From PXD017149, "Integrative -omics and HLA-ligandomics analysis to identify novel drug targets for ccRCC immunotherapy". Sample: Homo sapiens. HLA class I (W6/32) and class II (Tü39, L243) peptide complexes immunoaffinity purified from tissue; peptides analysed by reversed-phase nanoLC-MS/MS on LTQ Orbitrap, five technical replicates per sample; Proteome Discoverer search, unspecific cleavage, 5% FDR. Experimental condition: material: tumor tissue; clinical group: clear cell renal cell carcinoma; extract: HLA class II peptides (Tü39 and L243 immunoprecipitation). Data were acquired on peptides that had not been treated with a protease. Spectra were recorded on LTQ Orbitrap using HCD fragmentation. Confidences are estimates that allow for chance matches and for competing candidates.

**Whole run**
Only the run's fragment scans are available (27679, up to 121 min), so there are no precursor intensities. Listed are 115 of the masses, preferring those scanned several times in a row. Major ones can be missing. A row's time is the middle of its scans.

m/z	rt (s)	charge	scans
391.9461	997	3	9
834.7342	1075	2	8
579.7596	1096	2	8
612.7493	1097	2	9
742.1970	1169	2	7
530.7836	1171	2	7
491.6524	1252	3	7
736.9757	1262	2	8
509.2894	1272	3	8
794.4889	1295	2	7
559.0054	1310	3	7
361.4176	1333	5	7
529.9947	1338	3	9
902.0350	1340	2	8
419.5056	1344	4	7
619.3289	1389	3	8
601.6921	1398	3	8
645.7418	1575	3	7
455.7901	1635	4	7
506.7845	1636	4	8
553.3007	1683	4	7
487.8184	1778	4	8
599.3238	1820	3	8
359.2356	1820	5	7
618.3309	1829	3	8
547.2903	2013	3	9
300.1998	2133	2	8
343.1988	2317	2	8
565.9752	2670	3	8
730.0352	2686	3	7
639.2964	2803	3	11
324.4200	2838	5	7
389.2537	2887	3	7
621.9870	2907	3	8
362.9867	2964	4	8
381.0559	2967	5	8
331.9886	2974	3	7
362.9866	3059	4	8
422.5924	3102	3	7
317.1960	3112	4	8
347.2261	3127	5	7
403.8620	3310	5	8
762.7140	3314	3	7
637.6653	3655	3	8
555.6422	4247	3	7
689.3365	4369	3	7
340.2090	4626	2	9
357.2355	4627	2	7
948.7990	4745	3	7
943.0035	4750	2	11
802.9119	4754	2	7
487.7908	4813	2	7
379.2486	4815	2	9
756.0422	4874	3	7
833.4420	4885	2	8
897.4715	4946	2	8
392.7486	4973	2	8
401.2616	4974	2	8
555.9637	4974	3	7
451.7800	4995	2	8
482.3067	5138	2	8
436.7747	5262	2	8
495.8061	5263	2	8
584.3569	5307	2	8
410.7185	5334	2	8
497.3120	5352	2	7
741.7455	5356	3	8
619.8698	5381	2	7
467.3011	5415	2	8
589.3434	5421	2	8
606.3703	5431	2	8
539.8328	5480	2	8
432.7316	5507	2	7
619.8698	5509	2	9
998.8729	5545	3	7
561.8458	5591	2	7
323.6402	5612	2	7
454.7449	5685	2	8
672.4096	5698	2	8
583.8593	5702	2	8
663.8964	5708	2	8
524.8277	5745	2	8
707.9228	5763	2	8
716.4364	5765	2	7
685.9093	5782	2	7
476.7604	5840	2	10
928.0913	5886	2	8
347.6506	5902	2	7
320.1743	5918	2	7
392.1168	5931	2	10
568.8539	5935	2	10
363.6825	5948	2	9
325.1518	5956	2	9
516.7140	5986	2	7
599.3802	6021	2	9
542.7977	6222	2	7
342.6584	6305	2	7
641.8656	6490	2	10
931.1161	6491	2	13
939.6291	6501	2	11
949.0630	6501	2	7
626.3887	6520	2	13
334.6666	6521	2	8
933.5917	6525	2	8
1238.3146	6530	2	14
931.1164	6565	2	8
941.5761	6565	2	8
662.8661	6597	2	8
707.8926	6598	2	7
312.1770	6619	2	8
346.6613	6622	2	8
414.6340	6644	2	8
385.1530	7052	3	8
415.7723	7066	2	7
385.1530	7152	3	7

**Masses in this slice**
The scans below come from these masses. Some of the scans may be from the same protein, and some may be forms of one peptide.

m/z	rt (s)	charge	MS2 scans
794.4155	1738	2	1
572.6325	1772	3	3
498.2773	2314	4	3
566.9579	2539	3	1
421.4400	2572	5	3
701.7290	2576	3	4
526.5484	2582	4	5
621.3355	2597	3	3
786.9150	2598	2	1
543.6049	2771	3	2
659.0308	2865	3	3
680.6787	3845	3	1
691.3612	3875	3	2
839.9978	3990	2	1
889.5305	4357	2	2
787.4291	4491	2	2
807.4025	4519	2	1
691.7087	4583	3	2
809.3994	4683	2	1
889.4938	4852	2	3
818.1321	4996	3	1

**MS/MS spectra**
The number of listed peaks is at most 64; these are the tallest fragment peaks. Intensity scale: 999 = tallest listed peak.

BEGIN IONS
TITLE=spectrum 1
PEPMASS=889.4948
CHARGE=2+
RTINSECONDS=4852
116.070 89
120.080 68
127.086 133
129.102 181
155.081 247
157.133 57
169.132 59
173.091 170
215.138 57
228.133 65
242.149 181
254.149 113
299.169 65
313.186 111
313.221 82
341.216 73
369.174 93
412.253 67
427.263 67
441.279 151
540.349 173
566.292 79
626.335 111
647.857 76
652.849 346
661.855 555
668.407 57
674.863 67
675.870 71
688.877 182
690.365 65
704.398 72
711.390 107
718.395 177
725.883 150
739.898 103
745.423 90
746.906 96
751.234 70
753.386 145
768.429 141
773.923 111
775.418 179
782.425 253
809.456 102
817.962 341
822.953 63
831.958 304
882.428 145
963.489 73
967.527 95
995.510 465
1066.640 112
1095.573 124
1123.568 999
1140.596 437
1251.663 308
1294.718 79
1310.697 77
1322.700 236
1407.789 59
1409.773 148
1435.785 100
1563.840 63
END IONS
Annotated peaks: 116.070 = y1; 215.138 = y2; 155.081 = b2; 254.149 = b3; 369.174 = b4; 753.386 = b7; 882.428 = b8; 995.510 = b9; 1123.568 = b10; 1251.663 = b11; 626.335 = b11^2+; 1322.700 = b12; 661.855 = b12^2+; 1435.785 = b13; 718.395 = b13^2+; 746.906 = b14^2+; 1563.840 = b15; 782.425 = b15^2+; 831.958 = b16^2+; 652.849 = b12-H2O^2+; 822.953 = b16-H2O^2+; 127.086 = a2; 1095.573 = a10; 1407.789 = a13; 228.133 = internal-GAV; 242.149 = internal-LQ; 313.186 = internal-AIGA; 313.221 = internal-KAI; 341.216 = internal-IGAV; 441.279 = internal-LQKA
Candidate: GPVDEVRELQKAIGAVP
Confidence: 99%
Source protein: Cathepsin D (CTSD, P07339)

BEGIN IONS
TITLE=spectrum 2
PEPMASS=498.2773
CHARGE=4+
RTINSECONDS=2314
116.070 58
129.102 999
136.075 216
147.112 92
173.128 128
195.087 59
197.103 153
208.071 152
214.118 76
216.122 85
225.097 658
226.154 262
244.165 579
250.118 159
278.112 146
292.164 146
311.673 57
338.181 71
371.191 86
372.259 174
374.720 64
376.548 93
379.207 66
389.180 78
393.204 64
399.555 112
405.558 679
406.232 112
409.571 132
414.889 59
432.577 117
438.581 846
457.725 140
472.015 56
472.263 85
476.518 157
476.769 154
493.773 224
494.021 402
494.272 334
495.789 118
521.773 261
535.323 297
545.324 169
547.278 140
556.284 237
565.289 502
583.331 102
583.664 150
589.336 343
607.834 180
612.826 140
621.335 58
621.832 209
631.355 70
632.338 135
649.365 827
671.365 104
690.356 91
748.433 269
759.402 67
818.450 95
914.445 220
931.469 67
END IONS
Annotated peaks: 147.112 = y1; 244.165 = y2; 372.259 = y3; 535.323 = y4; 649.365 = y5; 748.433 = y6; 374.720 = y6^2+; 589.336 = y14^3+; 476.518 = y15^4+; 225.097 = b2; 338.181 = b3; 311.673 = b5^2+; 393.204 = b6^2+; 914.445 = b7; 457.725 = b7^2+; 521.773 = b8^2+; 565.289 = b9^2+; 621.832 = b10^2+; 414.889 = b10^3+; 671.365 = b11^2+; 129.102 = y1-H2O; 226.154 = y2-H2O; 632.338 = y5-NH3; 818.450 = y13-NH3^2+; 556.284 = b9-H2O^2+; 612.826 = b10-H2O^2+; 197.103 = a2; 493.773 = parent-H2O^4+; 494.021 = parent-NH3^4+; 214.118 = internal-VN; 250.118 = internal-NY-CO; 278.112 = internal-NY; 292.164 = internal-YK; 136.075 = Imm-Y; 476.769 = y15^4+ 13C; 494.272 = parent-NH3^4+ 13C
Candidate: SHLRQYEKSIVNYKPK
Confidence: 99%
Source protein: Alpha-actinin-1 (ACTN1, P12814)

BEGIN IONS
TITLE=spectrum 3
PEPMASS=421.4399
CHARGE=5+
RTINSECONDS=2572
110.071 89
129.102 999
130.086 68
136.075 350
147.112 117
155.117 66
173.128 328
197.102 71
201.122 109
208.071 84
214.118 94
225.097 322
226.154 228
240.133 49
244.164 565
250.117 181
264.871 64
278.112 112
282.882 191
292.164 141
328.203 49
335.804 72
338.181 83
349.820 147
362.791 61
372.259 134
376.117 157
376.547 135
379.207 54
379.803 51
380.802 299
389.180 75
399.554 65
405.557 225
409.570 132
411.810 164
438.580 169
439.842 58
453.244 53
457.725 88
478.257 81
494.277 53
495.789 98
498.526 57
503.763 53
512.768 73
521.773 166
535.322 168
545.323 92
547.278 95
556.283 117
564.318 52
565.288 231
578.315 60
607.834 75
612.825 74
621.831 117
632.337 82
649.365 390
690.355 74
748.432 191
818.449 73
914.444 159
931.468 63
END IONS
Compared with scan 2, the neutral mass is about 113.08 Da heavier. Recurring here: scan 2's y1, y2, y3, y4, y5 and y6. Shifted by that mass, divided by the ion's charge: scan 2's b2 to 338.181 (b3 here), b8^2+ to 578.315 (b9^2+ here), b9^2+ to 621.831 (b10^2+ here).
Annotated peaks: 147.112 = y1; 244.164 = y2; 372.259 = y3; 535.322 = y4; 649.365 = y5; 748.432 = y6; 201.122 = b2; 338.181 = b3; 578.315 = b9^2+; 621.831 = b10^2+; 129.102 = y1-H2O; 130.086 = y1-NH3; 226.154 = y2-H2O; 632.337 = y5-NH3; 818.449 = y13-NH3^2+; 612.825 = b10-H2O^2+; 173.128 = a2; 110.071 = Imm-H; 136.075 = Imm-Y
Candidate: LSHLRQYEKSIVNYKPK
Confidence: 90%
Source protein: Alpha-actinin-1 (ACTN1, P12814)

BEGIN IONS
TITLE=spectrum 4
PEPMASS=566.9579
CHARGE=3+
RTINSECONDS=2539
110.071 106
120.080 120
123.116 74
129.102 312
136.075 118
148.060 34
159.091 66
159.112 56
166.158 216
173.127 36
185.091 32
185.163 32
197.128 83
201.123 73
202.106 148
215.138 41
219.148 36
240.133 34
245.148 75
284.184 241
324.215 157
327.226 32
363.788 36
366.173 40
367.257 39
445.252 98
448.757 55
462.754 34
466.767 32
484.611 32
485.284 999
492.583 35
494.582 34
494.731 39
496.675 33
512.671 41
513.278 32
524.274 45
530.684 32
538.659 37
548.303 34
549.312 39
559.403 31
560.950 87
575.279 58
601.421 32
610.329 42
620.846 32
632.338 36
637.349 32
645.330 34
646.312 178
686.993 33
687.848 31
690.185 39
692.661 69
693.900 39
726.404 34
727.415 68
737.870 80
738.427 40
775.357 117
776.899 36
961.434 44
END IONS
Annotated peaks: 148.060 = y1; 575.279 = y5; 646.312 = y6; 775.357 = y7; 961.434 = y8; 737.870 = y12^2+; 610.329 = b5; 738.427 = b6; 462.754 = b7^2+; 197.128 = a2; 560.950 = parent-H2O^3+; 159.091 = Imm-W
Candidate: [-17.0265]-QITQRKWEAAREAE
Confidence: 99%
Source protein: HLA class I histocompatibility antigen, B alpha chain (HLA-B, P01889)

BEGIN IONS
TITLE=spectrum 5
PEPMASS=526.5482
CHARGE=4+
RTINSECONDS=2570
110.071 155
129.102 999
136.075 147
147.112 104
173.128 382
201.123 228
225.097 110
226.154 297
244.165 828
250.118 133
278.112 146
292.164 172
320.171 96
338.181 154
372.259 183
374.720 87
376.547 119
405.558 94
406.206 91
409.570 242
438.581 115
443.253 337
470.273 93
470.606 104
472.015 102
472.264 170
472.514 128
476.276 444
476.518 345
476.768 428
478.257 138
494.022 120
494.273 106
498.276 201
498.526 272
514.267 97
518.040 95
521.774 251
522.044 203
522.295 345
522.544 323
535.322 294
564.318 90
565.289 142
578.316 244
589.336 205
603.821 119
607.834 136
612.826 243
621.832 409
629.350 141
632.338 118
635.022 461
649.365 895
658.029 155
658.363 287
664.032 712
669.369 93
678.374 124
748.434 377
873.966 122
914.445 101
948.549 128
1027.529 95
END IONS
Same neutral mass as scan 3, at another charge and at about the same time. Shared peaks include that scan's b9^2+, b10^2+, y1, y2, y3, y4, y5 and y6.
Annotated peaks: 147.112 = y1; 244.165 = y2; 372.259 = y3; 535.322 = y4; 649.365 = y5; 748.434 = y6; 374.720 = y6^2+; 948.549 = y8; 589.336 = y14^3+; 635.022 = y15^3+; 476.518 = y15^4+; 664.032 = y16^3+; 498.276 = y16^4+; 201.123 = b2; 338.181 = b3; 1027.529 = b8; 514.267 = b8^2+; 578.316 = b9^2+; 621.832 = b10^2+; 678.374 = b11^2+; 129.102 = y1-H2O; 226.154 = y2-H2O; 632.338 = y5-NH3; 320.171 = b3-H2O; 612.826 = b10-H2O^2+; 669.369 = b11-H2O^2+; 173.128 = a2; 522.044 = parent-H2O^4+; 522.295 = parent-NH3^4+; 225.097 = internal-SH; 250.118 = internal-NY-CO; 278.112 = internal-NY; 292.164 = internal-YK; 406.206 = internal-NYK; 110.071 = Imm-H; 136.075 = Imm-Y; 476.768 = y15^4+ 13C; 498.526 = y16^4+ 13C; 522.544 = parent-NH3^4+ 13C
Candidate: LSHLRQYEKSIVNYKPK
Confidence: 99%
Source protein: Alpha-actinin-1 (ACTN1, P12814)

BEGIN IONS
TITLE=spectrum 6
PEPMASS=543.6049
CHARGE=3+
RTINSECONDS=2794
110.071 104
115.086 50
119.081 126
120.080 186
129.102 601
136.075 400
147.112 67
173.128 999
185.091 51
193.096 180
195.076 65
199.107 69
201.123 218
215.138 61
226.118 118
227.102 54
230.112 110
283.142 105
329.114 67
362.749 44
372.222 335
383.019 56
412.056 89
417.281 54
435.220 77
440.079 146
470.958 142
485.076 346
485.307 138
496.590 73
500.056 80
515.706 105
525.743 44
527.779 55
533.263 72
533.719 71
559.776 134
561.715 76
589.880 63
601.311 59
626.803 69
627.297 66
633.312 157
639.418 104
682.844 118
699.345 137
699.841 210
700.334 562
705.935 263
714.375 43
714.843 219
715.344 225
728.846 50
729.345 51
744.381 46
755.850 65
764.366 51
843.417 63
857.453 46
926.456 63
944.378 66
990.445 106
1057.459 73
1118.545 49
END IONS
Annotated peaks: 147.112 = y1; 372.222 = y3; 485.307 = y4; 714.375 = y6; 843.417 = y7; 990.445 = y8; 1118.545 = y9; 559.776 = y9^2+; 633.312 = y10^2+; 714.843 = y11^2+; 201.123 = b2; 129.102 = y1-H2O; 926.456 = y8-CH4SO; 527.779 = y9-CH4SO^2+; 601.311 = y10-CH4SO^2+; 682.844 = y11-CH4SO^2+; 173.128 = a2; 120.080 = Imm-F; 136.075 = Imm-Y; 715.344 = y11^2+ 13C
Candidate: SIYFKM[+15.9949]ENDLPQK
Confidence: 99%
Source protein: Lymphocyte function-associated antigen 3 (CD58, P19256)

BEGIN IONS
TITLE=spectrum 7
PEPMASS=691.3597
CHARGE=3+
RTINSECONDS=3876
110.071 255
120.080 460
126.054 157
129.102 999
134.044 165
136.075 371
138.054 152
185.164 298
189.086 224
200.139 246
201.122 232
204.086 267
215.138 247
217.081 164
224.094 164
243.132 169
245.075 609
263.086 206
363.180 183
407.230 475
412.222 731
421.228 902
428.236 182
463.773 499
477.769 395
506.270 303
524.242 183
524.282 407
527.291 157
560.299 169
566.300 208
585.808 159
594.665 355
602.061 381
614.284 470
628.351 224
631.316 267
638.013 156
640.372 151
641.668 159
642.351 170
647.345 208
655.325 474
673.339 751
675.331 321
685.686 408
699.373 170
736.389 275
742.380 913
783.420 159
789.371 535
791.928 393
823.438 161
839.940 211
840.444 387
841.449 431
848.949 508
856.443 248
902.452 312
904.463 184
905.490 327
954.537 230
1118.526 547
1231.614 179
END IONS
Annotated peaks: 134.044 = y1; 263.086 = y2; 675.331 = y6; 789.371 = y7; 902.452 = y8; 1118.526 = y10; 1231.614 = y11; 614.284 = b5; 742.380 = b6; 841.449 = b7; 421.228 = b7^2+; 954.537 = b8; 477.769 = b8^2+; 585.808 = b10^2+; 642.351 = b11^2+; 699.373 = b12^2+; 791.928 = b14^2+; 848.949 = b15^2+; 905.490 = b16^2+; 245.075 = y2-H2O; 363.180 = b6-NH3^2+; 823.438 = b7-H2O; 412.222 = b7-H2O^2+; 783.420 = b14-NH3^2+; 839.940 = b15-H2O^2+; 840.444 = b15-NH3^2+; 685.686 = parent-NH3^3+; 189.086 = internal-SE-CO; 201.122 = internal-IS; 215.138 = internal-EL-CO; 217.081 = internal-SE; 243.132 = internal-EL
Candidate: DDRLNKVISELNGKNIED
Confidence: 99%
Source protein: Large ribosomal subunit protein P2 (RPLP2, P05387)

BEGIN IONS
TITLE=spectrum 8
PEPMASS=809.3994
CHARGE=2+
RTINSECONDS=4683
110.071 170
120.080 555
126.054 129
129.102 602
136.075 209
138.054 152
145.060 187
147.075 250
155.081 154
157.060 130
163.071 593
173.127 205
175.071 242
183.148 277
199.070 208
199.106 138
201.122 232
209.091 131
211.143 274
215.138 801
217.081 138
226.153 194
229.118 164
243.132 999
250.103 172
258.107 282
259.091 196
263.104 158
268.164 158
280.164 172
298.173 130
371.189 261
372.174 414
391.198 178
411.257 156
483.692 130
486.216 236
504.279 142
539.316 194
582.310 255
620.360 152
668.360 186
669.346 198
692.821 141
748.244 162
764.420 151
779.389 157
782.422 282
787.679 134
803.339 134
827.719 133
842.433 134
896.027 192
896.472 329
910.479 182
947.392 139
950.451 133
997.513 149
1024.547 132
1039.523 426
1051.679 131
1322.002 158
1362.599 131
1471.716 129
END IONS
Annotated peaks: 163.071 = y2; 250.103 = y3; 243.132 = b2; 372.174 = b3; 582.310 = b5; 669.346 = b6; 782.422 = b7; 910.479 = b8; 1039.523 = b9; 145.060 = y2-H2O; 764.420 = b7-H2O; 215.138 = a2; 280.164 = internal-PLS-H2O; 298.173 = internal-PLS; 371.189 = internal-LQE; 411.257 = internal-PLSL; 486.216 = internal-QELD; 539.316 = internal-PLSLQ; 668.360 = internal-PLSLQE
Candidate: LEEPLSLQELDTSSG
Confidence: 99%
Source protein: Coronin-1A (CORO1A, P31146)

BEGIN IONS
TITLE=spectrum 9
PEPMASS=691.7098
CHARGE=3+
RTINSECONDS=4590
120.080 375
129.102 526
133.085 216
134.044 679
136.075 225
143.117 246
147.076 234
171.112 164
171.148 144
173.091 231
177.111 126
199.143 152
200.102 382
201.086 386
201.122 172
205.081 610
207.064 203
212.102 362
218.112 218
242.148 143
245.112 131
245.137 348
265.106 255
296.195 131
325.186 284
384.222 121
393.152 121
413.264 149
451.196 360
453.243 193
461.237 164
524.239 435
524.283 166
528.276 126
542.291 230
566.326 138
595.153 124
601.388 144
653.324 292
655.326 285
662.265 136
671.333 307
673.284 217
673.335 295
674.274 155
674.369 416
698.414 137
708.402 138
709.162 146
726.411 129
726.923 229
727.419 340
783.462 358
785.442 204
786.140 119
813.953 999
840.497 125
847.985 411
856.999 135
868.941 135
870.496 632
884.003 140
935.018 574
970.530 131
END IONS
Annotated peaks: 134.044 = y1; 205.081 = y2; 785.442 = b15^2+; 813.953 = b16^2+; 870.496 = b17^2+; 935.018 = b18^2+; 970.530 = b19^2+; 147.076 = a2; 384.222 = internal-PSAK
Candidate: SSPSAKDIKKILDSVGIEAD
Confidence: 90%
Source protein: Large ribosomal subunit protein P2 (RPLP2, P05387)

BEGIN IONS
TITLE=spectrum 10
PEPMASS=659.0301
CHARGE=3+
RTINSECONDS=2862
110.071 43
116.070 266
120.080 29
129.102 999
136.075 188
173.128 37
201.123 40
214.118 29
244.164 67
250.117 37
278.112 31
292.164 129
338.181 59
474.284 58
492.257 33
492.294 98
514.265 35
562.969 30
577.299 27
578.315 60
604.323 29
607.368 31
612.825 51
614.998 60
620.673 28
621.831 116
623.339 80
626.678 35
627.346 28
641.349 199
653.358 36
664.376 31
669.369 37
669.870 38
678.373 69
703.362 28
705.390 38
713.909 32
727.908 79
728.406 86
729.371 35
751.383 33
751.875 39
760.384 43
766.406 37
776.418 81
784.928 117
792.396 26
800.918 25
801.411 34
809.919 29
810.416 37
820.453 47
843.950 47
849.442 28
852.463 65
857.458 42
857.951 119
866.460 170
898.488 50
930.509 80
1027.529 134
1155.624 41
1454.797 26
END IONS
Relative to scan 3, the neutral mass is about 128.09 Da lighter. Recurring here: that scan's b2, b3, b9^2+ and b10^2+. Moved by the same mass: that scan's y2 to 116.070 (y1 here), y3 to 244.164 (y2 here).
Annotated peaks: 116.070 = y1; 244.164 = y2; 820.453 = y7; 201.123 = b2; 338.181 = b3; 607.368 = b5; 898.488 = b7; 1027.529 = b8; 514.265 = b8^2+; 1155.624 = b9; 578.315 = b9^2+; 621.831 = b10^2+; 678.373 = b11^2+; 1454.797 = b12; 727.908 = b12^2+; 784.928 = b13^2+; 866.460 = b14^2+; 930.509 = b15^2+; 612.825 = b10-H2O^2+; 669.369 = b11-H2O^2+; 776.418 = b13-NH3^2+; 857.458 = b14-H2O^2+; 857.951 = b14-NH3^2+; 173.128 = a2; 653.358 = parent-NH3^3+; 214.118 = internal-VN; 250.117 = internal-NY-CO; 278.112 = internal-NY; 292.164 = internal-YK; 110.071 = Imm-H; 136.075 = Imm-Y; 669.870 = b11-H2O^2+ 13C; 728.406 = b12^2+ 13C
Candidate: LSHLRQYEKSIVNYKP
Confidence: 99%
Source protein: Alpha-actinin-1 (ACTN1, P12814)

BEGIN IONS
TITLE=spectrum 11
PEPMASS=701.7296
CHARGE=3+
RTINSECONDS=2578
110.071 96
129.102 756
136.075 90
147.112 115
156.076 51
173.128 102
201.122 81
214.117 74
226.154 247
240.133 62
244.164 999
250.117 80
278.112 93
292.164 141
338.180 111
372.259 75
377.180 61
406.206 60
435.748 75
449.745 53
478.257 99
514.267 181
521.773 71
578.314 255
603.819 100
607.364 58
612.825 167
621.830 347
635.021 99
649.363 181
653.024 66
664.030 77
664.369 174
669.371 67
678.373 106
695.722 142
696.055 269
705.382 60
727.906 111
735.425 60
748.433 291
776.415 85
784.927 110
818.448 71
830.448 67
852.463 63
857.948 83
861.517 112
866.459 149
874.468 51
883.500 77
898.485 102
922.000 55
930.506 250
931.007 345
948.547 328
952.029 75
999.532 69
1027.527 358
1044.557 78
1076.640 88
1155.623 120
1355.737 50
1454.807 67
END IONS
The same neutral mass as scan 5, in a different charge state and at about the same time. Shared peaks include that scan's y1, y2, y3, y5, y6, y8, y15^3+ and y16^3+.
Annotated peaks: 147.112 = y1; 244.164 = y2; 372.259 = y3; 649.363 = y5; 748.433 = y6; 861.517 = y7; 948.547 = y8; 1076.640 = y9; 883.500 = y14^2+; 952.029 = y15^2+; 635.021 = y15^3+; 664.030 = y16^3+; 201.122 = b2; 338.180 = b3; 607.364 = b5; 735.425 = b6; 898.485 = b7; 449.745 = b7^2+; 1027.527 = b8; 514.267 = b8^2+; 1155.623 = b9; 578.314 = b9^2+; 621.830 = b10^2+; 1355.737 = b11; 678.373 = b11^2+; 1454.807 = b12; 727.906 = b12^2+; 784.927 = b13^2+; 866.459 = b14^2+; 930.506 = b15^2+; 129.102 = y1-H2O; 226.154 = y2-H2O; 818.448 = y13-NH3^2+; 612.825 = b10-H2O^2+; 669.371 = b11-H2O^2+; 776.415 = b13-NH3^2+; 857.948 = b14-NH3^2+; 922.000 = b15-NH3^2+; 173.128 = a2; 999.532 = a8; 695.722 = parent-H2O^3+; 696.055 = parent-NH3^3+; 214.117 = internal-VN; 250.117 = internal-NY-CO; 278.112 = internal-NY; 292.164 = internal-YK; 377.180 = internal-VNY; 406.206 = internal-NYK; 110.071 = Imm-H; 136.075 = Imm-Y; 664.369 = y16^3+ 13C; 931.007 = b15^2+ 13C
Candidate: LSHLRQYEKSIVNYKPK
Confidence: 99%
Source protein: Alpha-actinin-1 (ACTN1, P12814)

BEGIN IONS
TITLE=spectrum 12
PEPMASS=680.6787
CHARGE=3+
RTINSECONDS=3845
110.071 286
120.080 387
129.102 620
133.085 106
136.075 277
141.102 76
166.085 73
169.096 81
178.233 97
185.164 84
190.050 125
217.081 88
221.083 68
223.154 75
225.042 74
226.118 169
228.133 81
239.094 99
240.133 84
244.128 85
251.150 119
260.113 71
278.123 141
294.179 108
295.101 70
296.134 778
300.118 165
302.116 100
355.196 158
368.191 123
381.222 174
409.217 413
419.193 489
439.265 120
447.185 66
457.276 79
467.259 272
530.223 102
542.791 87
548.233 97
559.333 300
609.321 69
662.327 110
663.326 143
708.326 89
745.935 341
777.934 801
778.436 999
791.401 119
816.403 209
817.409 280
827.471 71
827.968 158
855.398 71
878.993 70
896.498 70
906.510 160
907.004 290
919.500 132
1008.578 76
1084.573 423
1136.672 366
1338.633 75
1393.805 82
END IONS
Annotated peaks: 166.085 = y1; 294.179 = y2; 609.321 = y5; 817.409 = y7; 1084.573 = y10; 542.791 = y10^2+; 296.134 = b3; 409.217 = b4; 708.326 = b7; 855.398 = b8; 816.403 = b16^2+; 663.326 = y6-NH3; 278.123 = b3-H2O; 419.193 = b8-H2O^2+; 381.222 = a4; 300.118 = internal-PSD; 447.185 = internal-PSDF; 548.233 = internal-PSDFT; 110.071 = Imm-H; 120.080 = Imm-F
Candidate: ASHLPSDFTPAVHASLDKF
Confidence: 99%
Source protein: Hemoglobin subunit alpha (HBA, P01966, Bos taurus) (or a close relative), a common contaminant

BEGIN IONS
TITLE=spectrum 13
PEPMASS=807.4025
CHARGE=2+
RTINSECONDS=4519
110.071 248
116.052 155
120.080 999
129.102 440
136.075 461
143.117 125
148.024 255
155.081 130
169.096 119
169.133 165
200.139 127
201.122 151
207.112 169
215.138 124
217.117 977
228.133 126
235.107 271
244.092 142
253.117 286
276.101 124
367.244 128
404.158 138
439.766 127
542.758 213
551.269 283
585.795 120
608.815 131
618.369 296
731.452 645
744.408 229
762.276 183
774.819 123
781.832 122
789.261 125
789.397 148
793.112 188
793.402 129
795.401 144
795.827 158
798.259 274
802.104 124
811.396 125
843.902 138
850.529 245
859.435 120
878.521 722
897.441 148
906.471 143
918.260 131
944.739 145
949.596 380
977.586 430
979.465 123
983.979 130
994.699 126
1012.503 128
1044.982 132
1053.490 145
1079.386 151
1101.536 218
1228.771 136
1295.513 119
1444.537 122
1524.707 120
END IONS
Annotated peaks: 253.117 = y2; 276.101 = b2; 404.158 = b3; 744.408 = b6; 859.435 = b7; 1101.536 = b9; 551.269 = b9^2+; 235.107 = y2-H2O; 542.758 = b9-NH3^2+; 120.080 = Imm-F
Candidate: M[+15.9949]QQKLVDQNIFSF
Confidence: 99%
Source protein: Cathepsin D (CTSD, P07339)

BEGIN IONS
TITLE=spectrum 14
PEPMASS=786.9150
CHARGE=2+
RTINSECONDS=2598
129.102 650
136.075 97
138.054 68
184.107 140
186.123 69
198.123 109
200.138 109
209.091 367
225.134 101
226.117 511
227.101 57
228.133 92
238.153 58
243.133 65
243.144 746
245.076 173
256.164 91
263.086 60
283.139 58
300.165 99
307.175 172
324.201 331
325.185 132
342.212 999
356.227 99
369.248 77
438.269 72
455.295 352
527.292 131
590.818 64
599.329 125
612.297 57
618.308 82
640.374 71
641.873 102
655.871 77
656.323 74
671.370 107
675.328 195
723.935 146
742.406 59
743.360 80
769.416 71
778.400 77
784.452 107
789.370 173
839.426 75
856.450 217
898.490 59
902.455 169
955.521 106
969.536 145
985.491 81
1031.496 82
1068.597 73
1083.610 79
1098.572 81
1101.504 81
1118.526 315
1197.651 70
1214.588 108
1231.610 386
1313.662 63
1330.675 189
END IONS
Against scan 7, this peptide measures about 499.24 Da lighter. Recurring here: scan 7's y2, y6, y7, y8, y10 and y11. Moved by the same mass, divided by the ion's charge: that scan's b6 to 243.144 (b2 here), b7 to 342.212 (b3 here), b8 to 455.295 (b4 here), b15^2+ to 599.329 (b11^2+ here), b16^2+ to 655.871 (b12^2+ here).
Annotated peaks: 263.086 = y2; 618.308 = y5; 675.328 = y6; 789.370 = y7; 902.455 = y8; 1031.496 = y9; 1118.526 = y10; 1231.610 = y11; 1330.675 = y12; 243.144 = b2; 342.212 = b3; 455.295 = b4; 671.370 = b6; 784.452 = b7; 898.490 = b8; 955.521 = b9; 1083.610 = b10; 1197.651 = b11; 599.329 = b11^2+; 655.871 = b12^2+; 245.076 = y2-H2O; 1101.504 = y10-NH3; 1214.588 = y11-NH3; 1313.662 = y12-NH3; 225.134 = b2-H2O; 226.117 = b2-NH3; 324.201 = b3-H2O; 325.185 = b3-NH3; 438.269 = b4-NH3; 590.818 = b11-NH3^2+; 778.400 = parent-NH3^2+; 186.123 = internal-GK; 200.138 = internal-LN-CO; 228.133 = internal-LN; 243.133 = internal-EL; 300.165 = internal-NGK; 356.227 = internal-KNI
Candidate: NKVISELNGKNIED
Confidence: 99%
Source protein: Large ribosomal subunit protein P2 (RPLP2, P05387)

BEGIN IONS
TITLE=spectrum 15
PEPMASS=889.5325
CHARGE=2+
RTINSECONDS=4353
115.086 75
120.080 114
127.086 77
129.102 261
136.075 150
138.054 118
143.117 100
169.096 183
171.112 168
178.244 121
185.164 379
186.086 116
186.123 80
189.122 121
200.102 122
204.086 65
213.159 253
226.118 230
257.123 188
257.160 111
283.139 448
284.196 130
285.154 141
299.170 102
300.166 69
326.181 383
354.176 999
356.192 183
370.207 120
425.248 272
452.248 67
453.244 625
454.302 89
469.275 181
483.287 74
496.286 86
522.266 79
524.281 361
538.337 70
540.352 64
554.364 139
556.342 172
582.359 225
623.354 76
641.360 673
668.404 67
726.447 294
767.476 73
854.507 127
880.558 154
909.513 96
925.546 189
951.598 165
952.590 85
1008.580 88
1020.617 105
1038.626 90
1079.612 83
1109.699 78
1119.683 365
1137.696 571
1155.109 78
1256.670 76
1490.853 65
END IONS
Annotated peaks: 189.122 = y2; 641.360 = y8; 213.159 = b2; 284.196 = b3; 469.275 = b5; 582.359 = b6; 767.476 = b8; 880.558 = b9; 951.598 = b10; 1038.626 = b11; 1137.696 = b12; 1490.853 = b17; 171.112 = y2-H2O; 452.248 = b5-NH3; 1020.617 = b11-H2O; 1119.683 = b12-H2O; 185.164 = a2; 554.364 = a6; 1109.699 = a12; 186.086 = internal-AGG; 226.118 = internal-PAG; 257.123 = internal-AQG; 283.139 = internal-PAGG; 285.154 = internal-GGAV; 299.170 = internal-QGI; 354.176 = internal-PAGGA; 356.192 = internal-QGIG; 370.207 = internal-IAQG; 453.244 = internal-PAGGAV
Candidate: VIAQGIGKLASVPAGGAVAV
Confidence: 99%
Source protein: Large ribosomal subunit protein P2 (RPLP2, P05387)

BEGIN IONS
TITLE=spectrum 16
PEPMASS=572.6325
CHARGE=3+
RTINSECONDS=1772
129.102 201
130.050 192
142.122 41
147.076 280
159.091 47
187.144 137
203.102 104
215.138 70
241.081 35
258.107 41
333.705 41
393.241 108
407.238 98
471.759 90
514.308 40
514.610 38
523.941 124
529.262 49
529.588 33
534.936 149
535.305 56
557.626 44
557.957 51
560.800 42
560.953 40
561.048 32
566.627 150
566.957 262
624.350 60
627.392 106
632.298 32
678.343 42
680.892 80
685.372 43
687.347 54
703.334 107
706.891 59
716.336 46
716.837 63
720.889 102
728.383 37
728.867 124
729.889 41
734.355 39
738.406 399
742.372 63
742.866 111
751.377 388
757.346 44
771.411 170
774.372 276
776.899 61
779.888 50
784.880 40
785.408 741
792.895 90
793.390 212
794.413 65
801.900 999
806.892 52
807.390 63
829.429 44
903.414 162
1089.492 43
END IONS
Annotated peaks: 147.076 = y1; 632.298 = y5; 703.334 = y6; 774.372 = y7; 903.414 = y8; 1089.492 = y9; 687.347 = y11^2+; 751.377 = y12^2+; 801.900 = y13^2+; 534.936 = y13^3+; 215.138 = b2; 627.392 = b5; 407.238 = b6^2+; 471.759 = b7^2+; 685.372 = b11^2+; 720.889 = b12^2+; 785.408 = b13^2+; 130.050 = y1-NH3; 258.107 = y2-H2O; 757.346 = y7-NH3; 678.343 = y11-H2O^2+; 742.372 = y12-H2O^2+; 742.866 = y12-NH3^2+; 792.895 = y13-H2O^2+; 793.390 = y13-NH3^2+; 776.899 = b13-NH3^2+; 187.144 = a2; 566.627 = parent-H2O^3+; 566.957 = parent-NH3^3+; 514.308 = internal-TQRK; 159.091 = Imm-W
Candidate: ITQRKWEAAREAEQ
Confidence: 99%
Source protein: HLA class I histocompatibility antigen, B alpha chain (HLA-B, P01889)

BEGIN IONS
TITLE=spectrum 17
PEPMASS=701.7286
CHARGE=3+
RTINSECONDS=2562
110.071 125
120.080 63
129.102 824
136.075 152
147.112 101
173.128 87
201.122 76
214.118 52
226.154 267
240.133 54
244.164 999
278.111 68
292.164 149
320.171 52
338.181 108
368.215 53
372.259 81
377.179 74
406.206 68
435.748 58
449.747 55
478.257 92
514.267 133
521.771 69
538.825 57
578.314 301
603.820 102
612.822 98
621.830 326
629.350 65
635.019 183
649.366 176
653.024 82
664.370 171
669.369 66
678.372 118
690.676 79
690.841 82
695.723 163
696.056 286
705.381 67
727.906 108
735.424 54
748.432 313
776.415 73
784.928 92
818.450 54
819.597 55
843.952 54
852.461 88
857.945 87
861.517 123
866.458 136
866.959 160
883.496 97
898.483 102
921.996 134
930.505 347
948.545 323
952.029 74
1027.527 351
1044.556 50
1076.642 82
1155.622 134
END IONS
Same neutral mass as scan 5, in a different charge state and at about the same time. The peaks in common include that scan's b11^2+, y1, y2, y3, y5, y6, y8 and y15^3+.
Annotated peaks: 147.112 = y1; 244.164 = y2; 372.259 = y3; 649.366 = y5; 748.432 = y6; 861.517 = y7; 948.545 = y8; 1076.642 = y9; 538.825 = y9^2+; 883.496 = y14^2+; 952.029 = y15^2+; 635.019 = y15^3+; 201.122 = b2; 338.181 = b3; 735.424 = b6; 368.215 = b6^2+; 898.483 = b7; 449.747 = b7^2+; 1027.527 = b8; 514.267 = b8^2+; 1155.622 = b9; 578.314 = b9^2+; 621.830 = b10^2+; 678.372 = b11^2+; 727.906 = b12^2+; 784.928 = b13^2+; 866.458 = b14^2+; 930.505 = b15^2+; 129.102 = y1-H2O; 226.154 = y2-H2O; 818.450 = y13-NH3^2+; 320.171 = b3-H2O; 612.822 = b10-H2O^2+; 669.369 = b11-H2O^2+; 776.415 = b13-NH3^2+; 857.945 = b14-NH3^2+; 921.996 = b15-NH3^2+; 173.128 = a2; 695.723 = parent-H2O^3+; 696.056 = parent-NH3^3+; 214.118 = internal-VN; 278.111 = internal-NY; 292.164 = internal-YK; 377.179 = internal-VNY; 406.206 = internal-NYK; 110.071 = Imm-H; 136.075 = Imm-Y; 866.959 = b14^2+ 13C
Candidate: LSHLRQYEKSIVNYKPK
Confidence: 99%
Source protein: Alpha-actinin-1 (ACTN1, P12814)

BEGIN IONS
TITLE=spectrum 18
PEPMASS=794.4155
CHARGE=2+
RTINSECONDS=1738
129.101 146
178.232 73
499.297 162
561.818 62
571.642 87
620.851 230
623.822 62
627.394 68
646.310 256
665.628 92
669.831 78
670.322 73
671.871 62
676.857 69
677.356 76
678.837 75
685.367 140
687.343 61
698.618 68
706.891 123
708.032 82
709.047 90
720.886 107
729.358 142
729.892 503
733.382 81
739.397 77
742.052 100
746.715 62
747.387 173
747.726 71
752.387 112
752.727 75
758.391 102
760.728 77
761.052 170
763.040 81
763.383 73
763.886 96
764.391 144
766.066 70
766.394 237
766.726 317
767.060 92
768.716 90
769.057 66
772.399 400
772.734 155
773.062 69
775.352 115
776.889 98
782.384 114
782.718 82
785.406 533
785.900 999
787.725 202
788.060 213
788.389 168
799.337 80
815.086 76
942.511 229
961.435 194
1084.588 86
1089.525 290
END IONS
Compared with scan 16, this peptide measures about 128.06 Da lighter. The peaks in common include that scan's b5, b11^2+ and b12^2+. Shifted by that mass, divided by the ion's charge: that scan's y7 to 646.310 (y6 here), y8 to 775.352 (y7 here), y9 to 961.435 (y8 here), y12^2+ to 687.343 (y11^2+ here).
Annotated peaks: 646.310 = y6; 775.352 = y7; 961.435 = y8; 1089.525 = y9; 687.343 = y11^2+; 499.297 = b4; 627.394 = b5; 942.511 = b7; 1084.588 = b9; 620.851 = b10^2+; 685.367 = b11^2+; 720.886 = b12^2+; 678.837 = y11-NH3^2+; 729.358 = y12-NH3^2+; 676.857 = b11-NH3^2+; 785.406 = parent-H2O^2+; 785.900 = parent-NH3^2+; 677.356 = b11-NH3^2+ 13C
Candidate: ITQRKWEAAREAE
Confidence: 99%
Source protein: HLA class I histocompatibility antigen, B alpha chain (HLA-B, P01889)

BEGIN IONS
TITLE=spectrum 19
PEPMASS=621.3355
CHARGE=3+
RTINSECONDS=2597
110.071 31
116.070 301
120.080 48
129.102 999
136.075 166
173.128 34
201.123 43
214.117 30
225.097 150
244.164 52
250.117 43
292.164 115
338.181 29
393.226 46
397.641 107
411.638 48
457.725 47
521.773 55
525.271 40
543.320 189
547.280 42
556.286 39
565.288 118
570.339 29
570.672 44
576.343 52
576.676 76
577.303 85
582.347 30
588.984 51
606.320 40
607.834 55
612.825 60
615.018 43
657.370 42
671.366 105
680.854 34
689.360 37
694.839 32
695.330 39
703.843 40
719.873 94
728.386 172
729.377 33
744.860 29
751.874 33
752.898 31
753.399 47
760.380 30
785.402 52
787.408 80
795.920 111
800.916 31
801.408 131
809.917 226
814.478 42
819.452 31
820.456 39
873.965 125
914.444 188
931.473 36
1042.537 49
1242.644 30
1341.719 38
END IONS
Relative to scan 10, the neutral mass is about 113.08 Da lighter. Shared peaks include scan 10's y1, y2 and y7. Moved by the same mass, divided by the ion's charge: scan 10's b3 to 225.097 (b2 here), b7 to 785.402 (b6 here), b8 to 914.444 (b7 here), b8^2+ to 457.725 (b7^2+ here), b9 to 1042.537 (b8 here).
Annotated peaks: 116.070 = y1; 244.164 = y2; 820.456 = y7; 819.452 = y13^2+; 225.097 = b2; 338.181 = b3; 785.402 = b6; 914.444 = b7; 457.725 = b7^2+; 1042.537 = b8; 521.773 = b8^2+; 565.288 = b9^2+; 1242.644 = b10; 1341.719 = b11; 671.366 = b11^2+; 728.386 = b12^2+; 809.917 = b13^2+; 873.965 = b14^2+; 556.286 = b9-H2O^2+; 612.825 = b10-H2O^2+; 719.873 = b12-NH3^2+; 800.916 = b13-H2O^2+; 801.408 = b13-NH3^2+; 173.128 = internal-SI-CO; 201.123 = internal-SI; 214.117 = internal-VN; 292.164 = internal-YK; 110.071 = Imm-H; 136.075 = Imm-Y
Candidate: SHLRQYEKSIVNYKP
Confidence: 99%
Source protein: Alpha-actinin-1 (ACTN1, P12814)

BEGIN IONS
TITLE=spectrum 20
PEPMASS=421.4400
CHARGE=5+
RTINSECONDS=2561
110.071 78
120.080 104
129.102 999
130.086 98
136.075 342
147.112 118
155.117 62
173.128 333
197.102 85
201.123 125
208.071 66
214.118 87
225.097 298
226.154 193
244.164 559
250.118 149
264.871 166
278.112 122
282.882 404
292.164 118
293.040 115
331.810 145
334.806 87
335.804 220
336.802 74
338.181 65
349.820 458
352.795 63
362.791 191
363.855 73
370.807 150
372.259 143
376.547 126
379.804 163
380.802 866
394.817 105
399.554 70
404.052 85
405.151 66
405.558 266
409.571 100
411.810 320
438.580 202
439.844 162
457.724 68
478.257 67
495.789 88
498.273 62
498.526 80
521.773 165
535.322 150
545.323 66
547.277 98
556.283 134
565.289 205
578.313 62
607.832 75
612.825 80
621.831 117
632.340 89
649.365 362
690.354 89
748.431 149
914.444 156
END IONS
Same neutral mass as scan 5, at another charge and at about the same time. Recurring here: scan 5's b9^2+, b10^2+, y1, y2, y3, y4, y5 and y6.
Annotated peaks: 147.112 = y1; 244.164 = y2; 372.259 = y3; 535.322 = y4; 649.365 = y5; 748.431 = y6; 201.123 = b2; 338.181 = b3; 578.313 = b9^2+; 621.831 = b10^2+; 129.102 = y1-H2O; 130.086 = y1-NH3; 226.154 = y2-H2O; 632.340 = y5-NH3; 612.825 = b10-H2O^2+; 173.128 = a2; 110.071 = Imm-H; 136.075 = Imm-Y
Candidate: LSHLRQYEKSIVNYKPK
Confidence: 99%
Source protein: Alpha-actinin-1 (ACTN1, P12814)

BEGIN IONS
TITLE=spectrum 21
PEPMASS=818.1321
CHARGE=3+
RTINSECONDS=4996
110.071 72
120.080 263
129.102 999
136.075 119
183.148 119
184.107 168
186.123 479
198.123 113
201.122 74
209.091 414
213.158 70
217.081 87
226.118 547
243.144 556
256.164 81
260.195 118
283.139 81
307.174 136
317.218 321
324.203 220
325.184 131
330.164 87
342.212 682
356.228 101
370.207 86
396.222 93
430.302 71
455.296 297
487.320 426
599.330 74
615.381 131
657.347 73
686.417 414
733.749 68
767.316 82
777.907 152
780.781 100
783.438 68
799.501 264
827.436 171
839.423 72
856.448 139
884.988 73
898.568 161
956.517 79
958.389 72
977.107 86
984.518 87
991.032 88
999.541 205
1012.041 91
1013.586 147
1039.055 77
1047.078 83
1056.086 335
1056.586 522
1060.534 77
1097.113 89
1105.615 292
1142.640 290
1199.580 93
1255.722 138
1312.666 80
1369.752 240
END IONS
Relative to scan 14, the neutral mass is about 879.56 Da heavier. Recurring here: scan 14's b2, b3, b4 and b11^2+. Moved by the same mass: scan 14's y2 to 1142.640 (y11 here).
Annotated peaks: 260.195 = y2; 317.218 = y3; 430.302 = y4; 487.320 = y5; 615.381 = y6; 686.417 = y7; 799.501 = y8; 898.568 = y9; 1013.586 = y10; 1142.640 = y11; 1255.722 = y12; 1369.752 = y13; 999.541 = y19^2+; 1056.086 = y20^2+; 1105.615 = y21^2+; 243.144 = b2; 342.212 = b3; 455.296 = b4; 599.330 = b11^2+; 777.907 = b14^2+; 827.436 = b15^2+; 1012.041 = b19^2+; 991.032 = y19-NH3^2+; 1047.078 = y20-H2O^2+; 226.118 = b2-NH3; 324.203 = b3-H2O; 325.184 = b3-NH3; 186.123 = internal-GK; 201.122 = internal-IS; 213.158 = internal-VI; 217.081 = internal-SE; 330.164 = internal-ISE; 356.228 = internal-KNI; 370.207 = internal-IAQG; 1056.586 = y20^2+ 13C
Candidate: NKVISELNGKNIEDVIAQGIGKL
Confidence: 99%
Source protein: Large ribosomal subunit protein P2 (RPLP2, P05387)

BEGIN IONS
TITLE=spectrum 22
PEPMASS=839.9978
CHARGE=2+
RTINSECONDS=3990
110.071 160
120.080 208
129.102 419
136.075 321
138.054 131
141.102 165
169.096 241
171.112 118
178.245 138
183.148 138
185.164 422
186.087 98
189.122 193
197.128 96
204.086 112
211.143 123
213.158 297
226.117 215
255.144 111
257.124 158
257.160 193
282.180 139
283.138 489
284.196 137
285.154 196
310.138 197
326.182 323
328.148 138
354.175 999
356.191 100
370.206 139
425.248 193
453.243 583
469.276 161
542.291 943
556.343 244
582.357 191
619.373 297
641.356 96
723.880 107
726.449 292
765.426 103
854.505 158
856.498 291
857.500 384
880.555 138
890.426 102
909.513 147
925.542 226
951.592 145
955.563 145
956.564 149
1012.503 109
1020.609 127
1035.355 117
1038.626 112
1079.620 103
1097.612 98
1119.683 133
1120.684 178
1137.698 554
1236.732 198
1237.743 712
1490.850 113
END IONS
Relative to scan 15, the neutral mass is about 99.07 Da lighter. The peaks in common include that scan's b3, b5, b6, b9, b10, b11, b12 and b17. Shifted by that mass: scan 15's y8 to 542.291 (y7 here).
Annotated peaks: 189.122 = y2; 542.291 = y7; 641.356 = y8; 1097.612 = y13; 213.158 = b2; 284.196 = b3; 469.276 = b5; 582.357 = b6; 880.555 = b9; 951.592 = b10; 1038.626 = b11; 1137.698 = b12; 1490.850 = b17; 171.112 = y2-H2O; 1079.620 = y13-H2O; 1020.609 = b11-H2O; 1119.683 = b12-H2O; 1120.684 = b12-NH3; 185.164 = a2; 186.087 = internal-AGG; 226.117 = internal-PAG; 257.124 = internal-AQG; 283.138 = internal-PAGG; 285.154 = internal-GGAV; 354.175 = internal-PAGGA; 356.191 = internal-QGIG; 370.206 = internal-IAQG; 453.243 = internal-PAGGAV
Candidate: VIAQGIGKLASVPAGGAVA
Confidence: 99%
Source protein: Large ribosomal subunit protein P2 (RPLP2, P05387)

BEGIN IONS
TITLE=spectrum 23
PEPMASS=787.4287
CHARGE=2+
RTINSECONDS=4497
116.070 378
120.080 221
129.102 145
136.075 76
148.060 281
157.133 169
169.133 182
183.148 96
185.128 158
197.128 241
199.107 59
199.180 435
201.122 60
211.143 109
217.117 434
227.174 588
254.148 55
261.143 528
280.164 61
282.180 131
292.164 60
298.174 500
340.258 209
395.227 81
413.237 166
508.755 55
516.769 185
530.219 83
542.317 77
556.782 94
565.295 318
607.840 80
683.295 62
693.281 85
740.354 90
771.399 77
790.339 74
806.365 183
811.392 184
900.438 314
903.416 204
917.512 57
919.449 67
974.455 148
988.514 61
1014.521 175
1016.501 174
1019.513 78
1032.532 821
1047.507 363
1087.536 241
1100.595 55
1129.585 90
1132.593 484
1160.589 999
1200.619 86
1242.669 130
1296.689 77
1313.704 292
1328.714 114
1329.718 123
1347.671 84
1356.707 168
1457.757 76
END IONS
Annotated peaks: 148.060 = y1; 261.143 = y2; 542.317 = y5; 1347.671 = y12; 227.174 = b2; 340.258 = b3; 917.512 = b8; 1032.532 = b9; 516.769 = b9^2+; 1129.585 = b10; 565.295 = b10^2+; 1242.669 = b11; 1313.704 = b12; 1014.521 = b9-H2O; 556.782 = b10-NH3^2+; 1296.689 = b12-NH3; 199.180 = a2; 282.180 = internal-PLA; 136.075 = Imm-Y
Candidate: ILLYKGDNDPLALE
Confidence: 99%
Source protein: Slit homolog 3 protein (SLIT3, O75094)
Likely also present: RAELATEEFLPVTP, charge 2, m/z 786.92; its peaks: 116.070 = y1; 217.117 = y2; 413.237 = y4; 771.399 = b7; 900.438 = b8; 1047.507 = b9; 1160.589 = b10; 1356.707 = b12; 1457.757 = b13

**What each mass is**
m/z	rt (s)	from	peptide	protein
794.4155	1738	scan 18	ITQRKWEAAREAE	HLA-B
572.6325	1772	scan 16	ITQRKWEAAREAEQ	HLA-B
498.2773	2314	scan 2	SHLRQYEKSIVNYKPK	ACTN1
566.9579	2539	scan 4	[-17.0265]-QITQRKWEAAREAE	HLA-B
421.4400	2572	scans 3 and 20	LSHLRQYEKSIVNYKPK	ACTN1
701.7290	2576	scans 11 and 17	LSHLRQYEKSIVNYKPK	ACTN1
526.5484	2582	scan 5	LSHLRQYEKSIVNYKPK	ACTN1
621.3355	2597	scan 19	SHLRQYEKSIVNYKP	ACTN1
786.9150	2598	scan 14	NKVISELNGKNIED	RPLP2
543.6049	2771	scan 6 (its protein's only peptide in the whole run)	SIYFKM[+15.9949]ENDLPQK	CD58 (rests on one peptide)
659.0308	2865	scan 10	LSHLRQYEKSIVNYKP	ACTN1
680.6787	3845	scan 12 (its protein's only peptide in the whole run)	ASHLPSDFTPAVHASLDKF	HBA of Bos taurus (or a close relative), a contaminant (rests on one peptide)
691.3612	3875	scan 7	DDRLNKVISELNGKNIED	RPLP2
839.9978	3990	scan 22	VIAQGIGKLASVPAGGAVA	RPLP2
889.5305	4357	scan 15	VIAQGIGKLASVPAGGAVAV	RPLP2
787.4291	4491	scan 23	ILLYKGDNDPLALE	SLIT3
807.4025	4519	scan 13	M[+15.9949]QQKLVDQNIFSF	CTSD
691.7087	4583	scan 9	SSPSAKDIKKILDSVGIEAD	RPLP2
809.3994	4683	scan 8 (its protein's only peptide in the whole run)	LEEPLSLQELDTSSG	CORO1A (rests on one peptide)
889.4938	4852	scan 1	GPVDEVRELQKAIGAVP	CTSD
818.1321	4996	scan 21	NKVISELNGKNIEDVIAQGIGKL	RPLP2

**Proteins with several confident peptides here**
- Scans 1 and 13: 2 peptides of Cathepsin D (CTSD, P07339). These scans cover residues 219-231 and 303-319 of its 412 residues.
- Scans 2, 3, 5, 10, 11, 17, 19 and 20: 4 peptides of Alpha-actinin-1 (ACTN1, P12814). These scans cover residues 668-684 of its 892 residues.
- Scans 4, 16 and 18: 3 peptides of HLA class I histocompatibility antigen, B alpha chain (HLA-B, P01889). These scans cover residues 165-179 of its 362 residues.
- Scans 7, 9, 14, 15, 21 and 22: 6 peptides of Large ribosomal subunit protein P2 (RPLP2, P05387). These scans cover residues 16-73 of its 115 residues.